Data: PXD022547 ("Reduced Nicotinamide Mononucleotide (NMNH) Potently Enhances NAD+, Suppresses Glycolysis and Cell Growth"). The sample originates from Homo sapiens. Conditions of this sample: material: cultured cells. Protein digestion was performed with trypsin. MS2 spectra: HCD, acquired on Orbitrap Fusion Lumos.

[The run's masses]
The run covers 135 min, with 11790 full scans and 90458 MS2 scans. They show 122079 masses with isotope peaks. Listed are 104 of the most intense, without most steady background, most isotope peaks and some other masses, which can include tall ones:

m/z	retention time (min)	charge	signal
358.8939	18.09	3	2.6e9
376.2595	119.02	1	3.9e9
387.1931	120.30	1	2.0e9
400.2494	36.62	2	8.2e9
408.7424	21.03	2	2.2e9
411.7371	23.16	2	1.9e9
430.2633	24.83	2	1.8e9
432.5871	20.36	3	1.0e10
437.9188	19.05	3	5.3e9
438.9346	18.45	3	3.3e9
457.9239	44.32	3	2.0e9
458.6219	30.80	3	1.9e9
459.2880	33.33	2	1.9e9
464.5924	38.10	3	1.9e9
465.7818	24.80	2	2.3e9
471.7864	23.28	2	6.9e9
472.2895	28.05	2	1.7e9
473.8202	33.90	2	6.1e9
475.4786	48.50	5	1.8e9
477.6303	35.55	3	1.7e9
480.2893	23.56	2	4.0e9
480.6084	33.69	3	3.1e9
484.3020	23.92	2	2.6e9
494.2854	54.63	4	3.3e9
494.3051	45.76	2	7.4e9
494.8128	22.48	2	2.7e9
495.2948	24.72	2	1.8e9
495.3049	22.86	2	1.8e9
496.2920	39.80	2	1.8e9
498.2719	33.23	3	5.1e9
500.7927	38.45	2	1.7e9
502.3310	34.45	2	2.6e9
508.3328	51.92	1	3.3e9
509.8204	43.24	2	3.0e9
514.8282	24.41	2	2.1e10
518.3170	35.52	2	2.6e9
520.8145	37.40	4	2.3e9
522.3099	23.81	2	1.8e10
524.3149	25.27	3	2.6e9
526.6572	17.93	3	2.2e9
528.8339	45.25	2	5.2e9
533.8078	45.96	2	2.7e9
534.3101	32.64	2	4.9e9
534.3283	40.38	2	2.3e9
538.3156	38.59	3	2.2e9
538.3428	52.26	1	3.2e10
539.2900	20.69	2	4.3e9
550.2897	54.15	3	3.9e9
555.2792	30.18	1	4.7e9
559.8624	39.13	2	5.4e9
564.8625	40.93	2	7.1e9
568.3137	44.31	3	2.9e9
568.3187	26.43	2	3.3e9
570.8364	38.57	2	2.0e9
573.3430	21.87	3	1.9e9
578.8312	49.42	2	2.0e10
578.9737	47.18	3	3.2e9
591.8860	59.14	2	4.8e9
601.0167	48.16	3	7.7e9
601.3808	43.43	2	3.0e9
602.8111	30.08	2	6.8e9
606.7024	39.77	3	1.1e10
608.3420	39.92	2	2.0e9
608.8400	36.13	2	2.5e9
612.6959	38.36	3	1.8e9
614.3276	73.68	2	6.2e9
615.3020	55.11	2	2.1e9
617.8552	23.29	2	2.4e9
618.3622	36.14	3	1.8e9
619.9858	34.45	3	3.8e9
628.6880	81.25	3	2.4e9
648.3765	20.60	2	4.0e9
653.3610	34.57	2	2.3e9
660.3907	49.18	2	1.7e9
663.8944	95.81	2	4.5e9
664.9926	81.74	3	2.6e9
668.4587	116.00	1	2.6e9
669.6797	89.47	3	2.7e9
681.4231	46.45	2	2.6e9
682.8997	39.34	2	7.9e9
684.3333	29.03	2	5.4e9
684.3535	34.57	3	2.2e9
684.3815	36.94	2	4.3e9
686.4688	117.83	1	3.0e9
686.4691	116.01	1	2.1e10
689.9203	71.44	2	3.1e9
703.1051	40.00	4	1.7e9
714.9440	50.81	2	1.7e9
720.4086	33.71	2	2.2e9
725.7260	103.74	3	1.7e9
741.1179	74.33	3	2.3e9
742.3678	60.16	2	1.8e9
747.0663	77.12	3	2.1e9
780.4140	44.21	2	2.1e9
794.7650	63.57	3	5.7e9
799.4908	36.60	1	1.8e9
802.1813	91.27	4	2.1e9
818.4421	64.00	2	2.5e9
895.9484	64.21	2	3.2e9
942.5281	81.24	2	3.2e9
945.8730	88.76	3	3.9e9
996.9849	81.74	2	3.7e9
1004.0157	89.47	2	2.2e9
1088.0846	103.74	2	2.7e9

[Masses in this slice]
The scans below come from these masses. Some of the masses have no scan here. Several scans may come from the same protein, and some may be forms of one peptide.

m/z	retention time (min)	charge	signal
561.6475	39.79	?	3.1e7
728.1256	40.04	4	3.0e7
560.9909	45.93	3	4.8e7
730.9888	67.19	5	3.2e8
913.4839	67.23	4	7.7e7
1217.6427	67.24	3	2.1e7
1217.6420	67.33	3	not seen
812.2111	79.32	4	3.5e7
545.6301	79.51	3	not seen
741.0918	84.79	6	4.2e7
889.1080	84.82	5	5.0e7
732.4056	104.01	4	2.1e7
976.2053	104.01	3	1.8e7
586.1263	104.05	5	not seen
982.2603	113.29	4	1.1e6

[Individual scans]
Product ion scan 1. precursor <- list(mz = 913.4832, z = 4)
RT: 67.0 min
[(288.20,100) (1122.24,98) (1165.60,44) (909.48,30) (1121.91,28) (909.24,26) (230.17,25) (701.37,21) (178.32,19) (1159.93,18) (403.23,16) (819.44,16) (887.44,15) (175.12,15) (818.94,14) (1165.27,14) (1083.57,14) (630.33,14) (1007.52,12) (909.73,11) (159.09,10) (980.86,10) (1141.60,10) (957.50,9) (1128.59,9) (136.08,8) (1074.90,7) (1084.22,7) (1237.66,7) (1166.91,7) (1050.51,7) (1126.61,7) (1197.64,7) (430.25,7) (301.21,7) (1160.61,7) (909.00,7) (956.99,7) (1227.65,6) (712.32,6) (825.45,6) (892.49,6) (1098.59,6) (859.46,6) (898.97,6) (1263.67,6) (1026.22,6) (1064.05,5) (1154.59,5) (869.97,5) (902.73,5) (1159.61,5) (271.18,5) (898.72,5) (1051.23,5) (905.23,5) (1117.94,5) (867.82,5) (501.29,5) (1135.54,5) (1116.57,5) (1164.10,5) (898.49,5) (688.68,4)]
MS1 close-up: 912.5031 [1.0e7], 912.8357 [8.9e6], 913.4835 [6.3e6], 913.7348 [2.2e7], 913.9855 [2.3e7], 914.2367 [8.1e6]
Assignments:
175.12	y1
288.20	y2
403.23	y3
1126.61	y8
1197.64	y9
819.44	y13^2
869.97	y14^2
867.82	y19^3
301.21	b1
430.25	b2
501.29	b3
630.33	b4
701.37	b5
887.44	b6
1050.51	b7
818.94	b10^2
892.49	b11^2
956.99	b12^2
1007.52	b13^2
1064.05	b14^2
1227.65	b17^2
1026.22	b21^3
1083.57	b23^3
1121.91	b24^3
1159.61	b25^3
271.18	y2-NH3
1154.59	b16-H2O^2
909.24	precursor-NH3^4
136.08	imm(Y)
159.09	imm(W)
230.17	cleaved tag
909.48	precursor-NH3^4 M+1
909.73	precursor-NH3^4 M+2
957.50	b12^2 M+1
1122.24	b24^3 M+1
Best candidate: (tmt)-AEAEAWYQTK(tmt)FETLQAQAGK(tmt)HGDDLR
Confidence: near certain, 99%

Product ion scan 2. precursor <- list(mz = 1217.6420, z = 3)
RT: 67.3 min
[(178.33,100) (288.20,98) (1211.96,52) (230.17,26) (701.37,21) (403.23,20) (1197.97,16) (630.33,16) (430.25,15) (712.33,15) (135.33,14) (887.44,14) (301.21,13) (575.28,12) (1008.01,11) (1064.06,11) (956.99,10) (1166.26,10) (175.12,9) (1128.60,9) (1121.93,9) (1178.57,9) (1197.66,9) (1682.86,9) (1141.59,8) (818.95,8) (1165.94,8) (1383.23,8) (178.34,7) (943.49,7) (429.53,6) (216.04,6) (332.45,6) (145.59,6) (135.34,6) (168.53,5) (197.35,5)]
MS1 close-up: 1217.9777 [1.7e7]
Same neutral mass as scan 1, in a different charge state and at about the same time. Recurring here: scan 1's b5, b6, b12^2, b14^2, y1, y2, y3 and y9.
Assignments:
175.12	y1
288.20	y2
403.23	y3
575.28	y5
712.33	y6
1197.66	y9
301.21	b1
430.25	b2
630.33	b4
701.37	b5
887.44	b6
1178.57	b8
956.99	b12^2
1064.06	b14^2
1211.96	precursor-NH3^3
230.17	cleaved tag
Best candidate: (tmt)-AEAEAWYQTK(tmt)FETLQAQAGK(tmt)HGDDLR
Confidence: near certain, 99%

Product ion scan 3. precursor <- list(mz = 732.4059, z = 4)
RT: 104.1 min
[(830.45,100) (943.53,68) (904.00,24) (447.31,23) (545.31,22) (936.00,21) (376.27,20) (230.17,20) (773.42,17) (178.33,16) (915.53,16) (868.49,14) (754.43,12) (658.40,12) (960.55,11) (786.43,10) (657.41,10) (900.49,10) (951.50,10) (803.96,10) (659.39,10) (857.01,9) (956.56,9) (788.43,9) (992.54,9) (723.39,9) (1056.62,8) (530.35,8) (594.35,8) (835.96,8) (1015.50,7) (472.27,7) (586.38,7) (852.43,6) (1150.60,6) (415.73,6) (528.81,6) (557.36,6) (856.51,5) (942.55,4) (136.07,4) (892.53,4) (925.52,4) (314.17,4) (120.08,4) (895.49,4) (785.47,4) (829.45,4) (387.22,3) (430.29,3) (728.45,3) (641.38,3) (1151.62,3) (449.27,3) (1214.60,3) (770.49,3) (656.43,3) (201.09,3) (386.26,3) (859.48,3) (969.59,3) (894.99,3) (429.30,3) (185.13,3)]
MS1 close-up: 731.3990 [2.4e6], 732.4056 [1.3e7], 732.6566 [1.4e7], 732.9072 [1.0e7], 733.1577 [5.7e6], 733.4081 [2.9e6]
Assignments:
376.27	y1
447.31	y2
594.35	y3
723.39	y4
852.43	y5
1015.50	y6
1214.60	y8
786.43	y9^2
835.96	y10^2
900.49	y11^2
936.00	y12^2
992.54	y13^2
430.29	b2
545.31	b3
658.40	b4
773.42	b5
830.45	b6
943.53	b7
1056.62	b8
857.01	b12^2
892.53	b13^2
956.56	b14^2
429.30	y2-H2O
530.35	y3-CH4SO
659.39	y4-CH4SO
788.43	y5-CH4SO
951.50	y6-CH4SO
1150.60	y8-CH4SO
754.43	y9-CH4SO^2
803.96	y10-CH4SO^2
868.49	y11-CH4SO^2
904.00	y12-CH4SO^2
960.55	y13-CH4SO^2
925.52	b7-H2O
915.53	a7
185.13	internal-IA
201.09	internal-AE
314.17	internal-IAE
557.36	internal-K(tmt)AQ
586.38	internal-EVK(tmt)
656.43	internal-VK(tmt)AQ
657.41	internal-AEVK(tmt)
136.07	imm(Y)
230.17	cleaved tag
Best candidate: (tmt)-SLDLDGIIAEVK(tmt)AQYEEM(ox)AK(tmt)
Confidence: near certain, 99%

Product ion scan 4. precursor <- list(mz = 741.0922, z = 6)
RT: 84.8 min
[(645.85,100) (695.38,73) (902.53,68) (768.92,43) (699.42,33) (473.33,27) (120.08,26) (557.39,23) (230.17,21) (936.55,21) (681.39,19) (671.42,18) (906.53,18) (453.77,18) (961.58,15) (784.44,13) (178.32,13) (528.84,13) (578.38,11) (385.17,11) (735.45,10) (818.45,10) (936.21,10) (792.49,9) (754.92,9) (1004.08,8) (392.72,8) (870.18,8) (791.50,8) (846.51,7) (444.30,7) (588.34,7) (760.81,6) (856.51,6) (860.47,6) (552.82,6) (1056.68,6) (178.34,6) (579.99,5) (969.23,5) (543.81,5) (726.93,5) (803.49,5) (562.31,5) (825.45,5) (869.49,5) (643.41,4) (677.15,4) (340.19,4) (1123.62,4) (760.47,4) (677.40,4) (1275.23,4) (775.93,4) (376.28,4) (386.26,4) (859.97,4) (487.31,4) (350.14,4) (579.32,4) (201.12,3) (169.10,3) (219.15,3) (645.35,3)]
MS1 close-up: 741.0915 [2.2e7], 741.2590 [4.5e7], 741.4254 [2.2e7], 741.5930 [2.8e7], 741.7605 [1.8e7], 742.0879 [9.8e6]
Assignments:
376.28	y1
473.33	y2
699.42	y4
1056.68	y5
528.84	y5^2
578.38	y6^2
671.42	y7^2
735.45	y8^2
856.51	y10^2
961.58	y12^2
760.47	y13^3
803.49	y14^3
846.51	y15^3
870.18	y16^3
902.53	y17^3
936.21	y18^3
969.23	y19^3
444.30	b2
557.39	b3
791.50	b5
906.53	b6
453.77	b6^2
552.82	b8^2
588.34	b9^2
645.85	b10^2
695.38	b11^2
768.92	b12^2
818.45	b13^2
726.93	y8-NH3^2
543.81	b8-H2O^2
859.97	b14-H2O^2
169.10	internal-PA
201.12	internal-VT
340.19	internal-PIE
350.14	internal-PHD
385.17	internal-DPTA
487.31	internal-EK(tmt)
643.41	internal-WVK(tmt)
784.44	internal-PAEEK(tmt)
120.08	imm(F)
230.17	cleaved tag
760.81	y13^3 M+1
860.47	b14-H2O^2 M+1
936.55	y18^3 M+1
Best candidate: (tmt)-TLLPHDPTADVFVTPAEEK(tmt)PIEIQWVK(tmt)PEPK(tmt)
Confidence: near certain, 99%

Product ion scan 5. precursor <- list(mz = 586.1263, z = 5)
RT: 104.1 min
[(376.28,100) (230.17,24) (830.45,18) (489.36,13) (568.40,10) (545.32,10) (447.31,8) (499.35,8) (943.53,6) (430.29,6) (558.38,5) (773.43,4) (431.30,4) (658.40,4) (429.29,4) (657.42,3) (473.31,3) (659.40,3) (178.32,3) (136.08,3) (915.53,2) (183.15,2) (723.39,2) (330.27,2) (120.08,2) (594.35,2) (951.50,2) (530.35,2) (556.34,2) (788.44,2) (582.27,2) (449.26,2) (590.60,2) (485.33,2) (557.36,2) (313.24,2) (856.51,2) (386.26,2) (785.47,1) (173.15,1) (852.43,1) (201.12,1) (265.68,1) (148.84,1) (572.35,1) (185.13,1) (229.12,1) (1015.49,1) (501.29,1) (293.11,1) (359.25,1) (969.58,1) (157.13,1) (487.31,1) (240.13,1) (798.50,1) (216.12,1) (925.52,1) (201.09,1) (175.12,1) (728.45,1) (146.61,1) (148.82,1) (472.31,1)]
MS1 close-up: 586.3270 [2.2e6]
The same neutral mass as scan 3, at another charge and at about the same time. The peaks in common include that scan's b6, b7, y1, y2, y3, y4, y5 and y6.
Assignments:
376.28	y1
447.31	y2
594.35	y3
723.39	y4
852.43	y5
1015.49	y6
430.29	b2
545.32	b3
658.40	b4
773.43	b5
830.45	b6
943.53	b7
359.25	y1-NH3
530.35	y3-CH4SO
659.40	y4-CH4SO
788.44	y5-CH4SO
951.50	y6-CH4SO
925.52	b7-H2O
157.13	internal-IA-CO
185.13	internal-IA
201.09	internal-AE
201.12	internal-LD-CO
229.12	internal-LD
293.11	internal-YE
557.36	internal-K(tmt)AQ
657.42	internal-AEVK(tmt)
136.08	imm(Y)
230.17	cleaved tag
Best candidate: (tmt)-SLDLDGIIAEVK(tmt)AQYEEM(ox)AK(tmt)
Confidence: near certain, 99%

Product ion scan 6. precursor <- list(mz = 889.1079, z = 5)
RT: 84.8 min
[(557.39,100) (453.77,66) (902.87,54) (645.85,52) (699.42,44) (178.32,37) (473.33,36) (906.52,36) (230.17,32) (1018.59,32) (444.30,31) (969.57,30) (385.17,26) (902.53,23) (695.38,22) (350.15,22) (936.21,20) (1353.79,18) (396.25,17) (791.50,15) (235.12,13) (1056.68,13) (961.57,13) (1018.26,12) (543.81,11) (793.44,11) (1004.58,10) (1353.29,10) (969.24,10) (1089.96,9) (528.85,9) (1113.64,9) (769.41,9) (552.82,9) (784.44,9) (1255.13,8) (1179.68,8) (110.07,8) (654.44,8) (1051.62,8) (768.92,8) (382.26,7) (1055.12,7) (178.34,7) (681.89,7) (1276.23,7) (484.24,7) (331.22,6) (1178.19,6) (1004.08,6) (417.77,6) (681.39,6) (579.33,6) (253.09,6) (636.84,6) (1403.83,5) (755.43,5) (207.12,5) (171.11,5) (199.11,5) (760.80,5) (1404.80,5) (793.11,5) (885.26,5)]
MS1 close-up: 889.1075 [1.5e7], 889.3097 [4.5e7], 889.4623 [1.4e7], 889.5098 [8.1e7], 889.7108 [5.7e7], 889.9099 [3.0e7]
Same neutral mass as scan 4, at another charge and at about the same time. The peaks in common include that scan's y2, y4, y5, y5^2, y12^2, y17^3, y18^3 and y19^3.
Assignments:
473.33	y2
699.42	y4
1056.68	y5
528.85	y5^2
961.57	y12^2
1353.29	y17^2
902.53	y17^3
1403.83	y18^2
936.21	y18^3
969.24	y19^3
1018.26	y20^3
331.22	b1
444.30	b2
557.39	b3
654.44	b4
791.50	b5
396.25	b5^2
906.52	b6
453.77	b6^2
552.82	b8^2
645.85	b10^2
695.38	b11^2
768.92	b12^2
543.81	b8-H2O^2
579.33	b9-H2O^2
636.84	b10-H2O^2
171.11	internal-PT-CO
199.11	internal-PT
207.12	internal-PH-CO
235.12	internal-PH
253.09	internal-HD
350.15	internal-PHD
385.17	internal-DPTA
484.24	internal-PTADV
784.44	internal-PAEEK(tmt)
110.07	imm(H)
230.17	cleaved tag
902.87	y17^3 M+1
969.57	y19^3 M+1
1018.59	y20^3 M+1
1353.79	y17^2 M+1
Best candidate: (tmt)-TLLPHDPTADVFVTPAEEK(tmt)PIEIQWVK(tmt)PEPK(tmt)
Confidence: near certain, 99%

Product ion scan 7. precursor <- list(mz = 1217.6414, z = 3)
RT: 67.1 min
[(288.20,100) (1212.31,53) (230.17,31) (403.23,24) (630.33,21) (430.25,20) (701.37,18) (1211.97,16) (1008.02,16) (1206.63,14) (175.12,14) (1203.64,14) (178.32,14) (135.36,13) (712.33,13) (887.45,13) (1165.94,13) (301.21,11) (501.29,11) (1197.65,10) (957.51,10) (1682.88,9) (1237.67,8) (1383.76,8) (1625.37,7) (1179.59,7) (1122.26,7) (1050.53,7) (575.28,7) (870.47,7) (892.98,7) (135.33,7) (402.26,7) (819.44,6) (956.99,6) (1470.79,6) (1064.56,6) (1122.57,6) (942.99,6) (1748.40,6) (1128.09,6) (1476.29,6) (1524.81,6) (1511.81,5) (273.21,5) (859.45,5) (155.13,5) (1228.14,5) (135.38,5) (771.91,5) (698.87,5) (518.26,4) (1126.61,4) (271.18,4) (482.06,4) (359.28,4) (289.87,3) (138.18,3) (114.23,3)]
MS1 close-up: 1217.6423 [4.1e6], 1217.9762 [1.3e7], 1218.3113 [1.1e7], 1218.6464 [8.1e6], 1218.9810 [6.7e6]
The same neutral mass as scan 1, in a different charge state and at about the same time. The peaks in common include scan 1's b6, b12^2, y1, y2, y3, y8, y9 and y13^2.
Assignments:
175.12	y1
288.20	y2
403.23	y3
518.26	y4
575.28	y5
712.33	y6
1126.61	y8
1197.65	y9
698.87	y11^2
1524.81	y12
819.44	y13^2
1008.02	y16^2
301.21	b1
430.25	b2
501.29	b3
630.33	b4
701.37	b5
887.45	b6
956.99	b12^2
1128.09	b15^2
271.18	y2-NH3
273.21	a1
402.26	a2
859.45	a6
1211.97	precursor-NH3^3
230.17	cleaved tag
1212.31	precursor-NH3^3 M+1
Best candidate: (tmt)-AEAEAWYQTK(tmt)FETLQAQAGK(tmt)HGDDLR
Confidence: near certain, 99%

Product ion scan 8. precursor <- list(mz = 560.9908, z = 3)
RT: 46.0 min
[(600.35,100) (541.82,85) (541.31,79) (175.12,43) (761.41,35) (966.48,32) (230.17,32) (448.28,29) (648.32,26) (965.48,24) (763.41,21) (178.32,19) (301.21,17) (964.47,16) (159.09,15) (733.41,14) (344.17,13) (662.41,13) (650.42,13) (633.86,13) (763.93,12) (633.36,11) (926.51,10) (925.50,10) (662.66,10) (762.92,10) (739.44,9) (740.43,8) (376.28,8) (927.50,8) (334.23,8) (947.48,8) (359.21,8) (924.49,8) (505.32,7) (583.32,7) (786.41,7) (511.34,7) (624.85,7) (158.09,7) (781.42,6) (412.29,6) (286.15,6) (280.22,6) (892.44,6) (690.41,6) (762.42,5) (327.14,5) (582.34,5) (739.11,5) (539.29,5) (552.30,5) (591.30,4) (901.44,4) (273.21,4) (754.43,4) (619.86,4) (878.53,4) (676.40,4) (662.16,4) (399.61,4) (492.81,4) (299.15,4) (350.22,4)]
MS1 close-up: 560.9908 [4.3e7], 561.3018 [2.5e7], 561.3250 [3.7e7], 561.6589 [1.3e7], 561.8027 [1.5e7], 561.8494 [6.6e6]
Assignments:
175.12	y1
600.35	y5
786.41	y7
901.44	y8
301.21	b1
511.34	b3
334.23	b4^2
448.28	b6^2
541.31	b8^2
633.36	b10^2
158.09	y1-NH3
286.15	y2-NH3
583.32	y5-NH3
650.42	b4-NH3
878.53	b6-NH3
273.21	a1
230.17	cleaved tag
541.82	b8^2 M+1
633.86	b10^2 M+1
Best candidate: (tmt)-APLRLDADPSLQR
Confidence: near certain, 99%

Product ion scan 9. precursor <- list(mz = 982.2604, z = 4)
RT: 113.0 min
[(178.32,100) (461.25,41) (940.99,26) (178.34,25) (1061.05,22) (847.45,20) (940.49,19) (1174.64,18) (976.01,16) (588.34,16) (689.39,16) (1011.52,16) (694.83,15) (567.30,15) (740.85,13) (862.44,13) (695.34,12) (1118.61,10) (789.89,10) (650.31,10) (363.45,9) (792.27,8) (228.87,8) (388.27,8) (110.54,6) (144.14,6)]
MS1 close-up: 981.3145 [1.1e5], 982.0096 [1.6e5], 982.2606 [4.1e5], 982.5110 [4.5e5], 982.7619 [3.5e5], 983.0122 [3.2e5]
Assignments: none made
Best candidate: no peptide assigned

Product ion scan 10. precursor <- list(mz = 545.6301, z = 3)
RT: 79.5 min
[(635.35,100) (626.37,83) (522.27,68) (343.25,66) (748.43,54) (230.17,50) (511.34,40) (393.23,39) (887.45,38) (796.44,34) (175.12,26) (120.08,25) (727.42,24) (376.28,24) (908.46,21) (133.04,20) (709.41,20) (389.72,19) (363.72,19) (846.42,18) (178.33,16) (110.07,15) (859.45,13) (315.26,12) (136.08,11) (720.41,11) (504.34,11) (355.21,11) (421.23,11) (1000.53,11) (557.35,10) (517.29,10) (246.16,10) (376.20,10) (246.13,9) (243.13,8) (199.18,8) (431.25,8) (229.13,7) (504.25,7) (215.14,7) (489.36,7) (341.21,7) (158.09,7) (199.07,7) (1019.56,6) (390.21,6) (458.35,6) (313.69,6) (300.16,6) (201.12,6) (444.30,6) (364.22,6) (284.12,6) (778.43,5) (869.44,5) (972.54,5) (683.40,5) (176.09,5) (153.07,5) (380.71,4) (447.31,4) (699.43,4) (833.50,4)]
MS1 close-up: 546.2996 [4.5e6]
Assignments:
175.12	y1
246.16	y2
393.23	y3
522.27	y4
635.35	y5
748.43	y6
908.46	y7
343.25	b1
511.34	b3
626.37	b4
727.42	b5
887.45	b6
1000.53	b7
158.09	y1-NH3
229.13	y2-NH3
376.20	y3-NH3
504.25	y4-H2O
709.41	b5-H2O
869.44	b6-H2O
315.26	a1
859.45	a6
972.54	a7
215.14	internal-LE-CO
243.13	internal-LE
284.12	internal-PAD
120.08	imm(F)
133.04	imm(C(cam))
230.17	cleaved tag
Best candidate: (tmt)-LPADTC(cam)LLEFAR
Confidence: near certain, 99%

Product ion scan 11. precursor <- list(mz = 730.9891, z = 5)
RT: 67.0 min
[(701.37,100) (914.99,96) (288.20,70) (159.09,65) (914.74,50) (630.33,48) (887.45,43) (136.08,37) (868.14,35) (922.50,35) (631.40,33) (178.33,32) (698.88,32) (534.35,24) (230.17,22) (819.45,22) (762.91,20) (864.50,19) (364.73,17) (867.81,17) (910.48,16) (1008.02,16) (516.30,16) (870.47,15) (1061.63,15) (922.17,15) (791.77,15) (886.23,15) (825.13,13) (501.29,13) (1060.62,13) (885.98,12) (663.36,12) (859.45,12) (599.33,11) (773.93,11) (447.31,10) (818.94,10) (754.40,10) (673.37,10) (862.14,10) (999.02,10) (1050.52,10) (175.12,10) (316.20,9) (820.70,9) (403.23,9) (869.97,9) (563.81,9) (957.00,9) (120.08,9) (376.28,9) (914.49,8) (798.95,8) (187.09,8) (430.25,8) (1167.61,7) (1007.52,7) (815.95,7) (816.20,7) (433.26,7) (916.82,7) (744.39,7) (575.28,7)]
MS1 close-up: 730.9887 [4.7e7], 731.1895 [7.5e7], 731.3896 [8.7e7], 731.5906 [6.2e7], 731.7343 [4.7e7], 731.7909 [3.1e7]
The same neutral mass as scan 2, in a different charge state and at about the same time. Shared peaks include that scan's b4, b5, b6, b12^2, y1, y2, y3 and y5.
Assignments:
175.12	y1
288.20	y2
403.23	y3
575.28	y5
563.81	y8^2
599.33	y9^2
663.36	y10^2
698.88	y11^2
762.91	y12^2
819.45	y13^2
869.97	y14^2
1008.02	y16^2
825.13	y18^3
867.81	y19^3
922.17	y20^3
430.25	b2
501.29	b3
630.33	b4
701.37	b5
887.45	b6
1050.52	b7
818.94	b10^2
957.00	b12^2
1007.52	b13^2
754.40	y12-NH3^2
999.02	b13-NH3^2
673.37	a5
859.45	a6
120.08	imm(F)
136.08	imm(Y)
159.09	imm(W)
230.17	cleaved tag
868.14	y19^3 M+1
870.47	y14^2 M+1
922.50	y20^3 M+1
Best candidate: (tmt)-AEAEAWYQTK(tmt)FETLQAQAGK(tmt)HGDDLR
Confidence: near certain, 99%

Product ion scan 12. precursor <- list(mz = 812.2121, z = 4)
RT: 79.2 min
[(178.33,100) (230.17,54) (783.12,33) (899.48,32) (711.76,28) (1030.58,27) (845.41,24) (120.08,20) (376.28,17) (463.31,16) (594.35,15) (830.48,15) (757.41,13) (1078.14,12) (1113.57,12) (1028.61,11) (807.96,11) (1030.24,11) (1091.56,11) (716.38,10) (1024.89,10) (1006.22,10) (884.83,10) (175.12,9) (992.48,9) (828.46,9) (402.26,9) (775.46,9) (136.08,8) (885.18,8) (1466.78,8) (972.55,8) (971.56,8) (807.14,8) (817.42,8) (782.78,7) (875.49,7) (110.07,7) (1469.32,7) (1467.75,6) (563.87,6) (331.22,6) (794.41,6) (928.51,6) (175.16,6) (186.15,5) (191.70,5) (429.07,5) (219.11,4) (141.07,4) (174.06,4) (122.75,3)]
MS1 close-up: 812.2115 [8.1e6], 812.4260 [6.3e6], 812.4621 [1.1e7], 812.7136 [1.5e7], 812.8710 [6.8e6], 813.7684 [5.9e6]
Assignments:
376.28	y1
463.31	y2
594.35	y3
757.41	y4
828.46	y5
899.48	y6
1113.57	y8
1028.61	y12^2
1078.14	y13^2
972.55	y20^3
331.22	b1
402.26	b2
716.38	b5
845.41	b6
992.48	b7
1091.56	b8
711.76	b13^3
783.12	b15^3
830.48	b17^3
884.83	b18^3
928.51	b19^3
817.42	a6
807.96	precursor-NH3^4
120.08	imm(F)
136.08	imm(Y)
230.17	cleaved tag
Best candidate: (tmt)-TAAENEFVVLK(tmt)K(tmt)DVDAAYMSK(tmt)
Confidence: near certain, 99%

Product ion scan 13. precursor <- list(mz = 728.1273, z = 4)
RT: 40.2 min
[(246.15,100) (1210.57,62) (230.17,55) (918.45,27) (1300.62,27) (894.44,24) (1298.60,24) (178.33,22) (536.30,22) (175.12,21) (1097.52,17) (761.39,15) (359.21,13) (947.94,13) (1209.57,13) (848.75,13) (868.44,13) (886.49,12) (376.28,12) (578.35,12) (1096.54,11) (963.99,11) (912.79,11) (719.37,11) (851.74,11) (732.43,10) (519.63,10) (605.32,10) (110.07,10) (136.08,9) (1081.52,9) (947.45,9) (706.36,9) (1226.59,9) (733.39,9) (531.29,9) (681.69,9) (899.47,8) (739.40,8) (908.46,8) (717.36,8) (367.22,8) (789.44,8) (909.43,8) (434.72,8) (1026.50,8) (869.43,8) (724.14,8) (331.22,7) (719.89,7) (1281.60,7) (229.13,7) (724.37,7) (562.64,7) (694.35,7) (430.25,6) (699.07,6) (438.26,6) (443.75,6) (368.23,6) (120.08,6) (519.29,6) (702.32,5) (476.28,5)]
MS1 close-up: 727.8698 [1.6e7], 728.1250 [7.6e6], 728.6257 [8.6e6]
Assignments:
376.28	y1
536.30	y2
732.43	y4
789.44	y5
886.49	y6
443.75	y6^2
578.35	y8^2
476.28	y10^3
519.29	y11^3
605.32	y13^3
724.37	y16^3
367.22	b1
438.26	b2
739.40	b5
868.44	b6
434.72	b6^2
1096.54	b8
947.45	b14-NH3^2
110.07	imm(H)
230.17	cleaved tag
519.63	y11^3 M+1
Best candidate: (tmt)-HATAEEVEEEERDRIPGPVC(cam)K(tmt)
Confidence: near certain, 99%

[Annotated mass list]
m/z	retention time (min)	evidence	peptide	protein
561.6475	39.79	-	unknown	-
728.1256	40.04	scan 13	(tmt)-HATAEEVEEEERDRIPGPVC(cam)K(tmt)	BRIX1
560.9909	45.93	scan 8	(tmt)-APLRLDADPSLQR	KRT7 (or a close relative)
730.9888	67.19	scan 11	(tmt)-AEAEAWYQTK(tmt)FETLQAQAGK(tmt)HGDDLR	KRT7 (or a close relative)
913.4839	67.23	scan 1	(tmt)-AEAEAWYQTK(tmt)FETLQAQAGK(tmt)HGDDLR	KRT7 (or a close relative)
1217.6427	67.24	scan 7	(tmt)-AEAEAWYQTK(tmt)FETLQAQAGK(tmt)HGDDLR	KRT7 (or a close relative)
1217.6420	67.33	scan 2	(tmt)-AEAEAWYQTK(tmt)FETLQAQAGK(tmt)HGDDLR	KRT7 (or a close relative)
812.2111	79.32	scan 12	(tmt)-TAAENEFVVLK(tmt)K(tmt)DVDAAYMSK(tmt)	KRT7 (or a close relative)
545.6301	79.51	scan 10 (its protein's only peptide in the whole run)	(tmt)-LPADTC(cam)LLEFAR	LPCAT1 (rests on one peptide)
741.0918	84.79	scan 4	(tmt)-TLLPHDPTADVFVTPAEEK(tmt)PIEIQWVK(tmt)PEPK(tmt)	BRIX1
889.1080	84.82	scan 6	(tmt)-TLLPHDPTADVFVTPAEEK(tmt)PIEIQWVK(tmt)PEPK(tmt)	BRIX1
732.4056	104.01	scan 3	(tmt)-SLDLDGIIAEVK(tmt)AQYEEM(ox)AK(tmt)	KRT7 (or a close relative)
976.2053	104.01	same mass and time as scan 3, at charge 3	(tmt)-SLDLDGIIAEVK(tmt)AQYEEM(ox)AK(tmt)	KRT7 (or a close relative)
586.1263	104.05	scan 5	(tmt)-SLDLDGIIAEVK(tmt)AQYEEM(ox)AK(tmt)	KRT7 (or a close relative)
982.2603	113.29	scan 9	unknown	-

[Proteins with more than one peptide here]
- Scans 1, 2, 3, 5, 7, 8, 11 and 12: 4 peptides of Keratin, type II cytoskeletal 7 (KRT7, P08729). These scans cover residues 74-86, 188-208, 254-273 and 277-302 of its 469 residues.
- Scans 4, 6 and 13: 2 peptides of Ribosome biogenesis protein BRX1 homolog (BRIX1, Q8TDN6). These scans cover residues 33-53 and 296-326 of its 353 residues.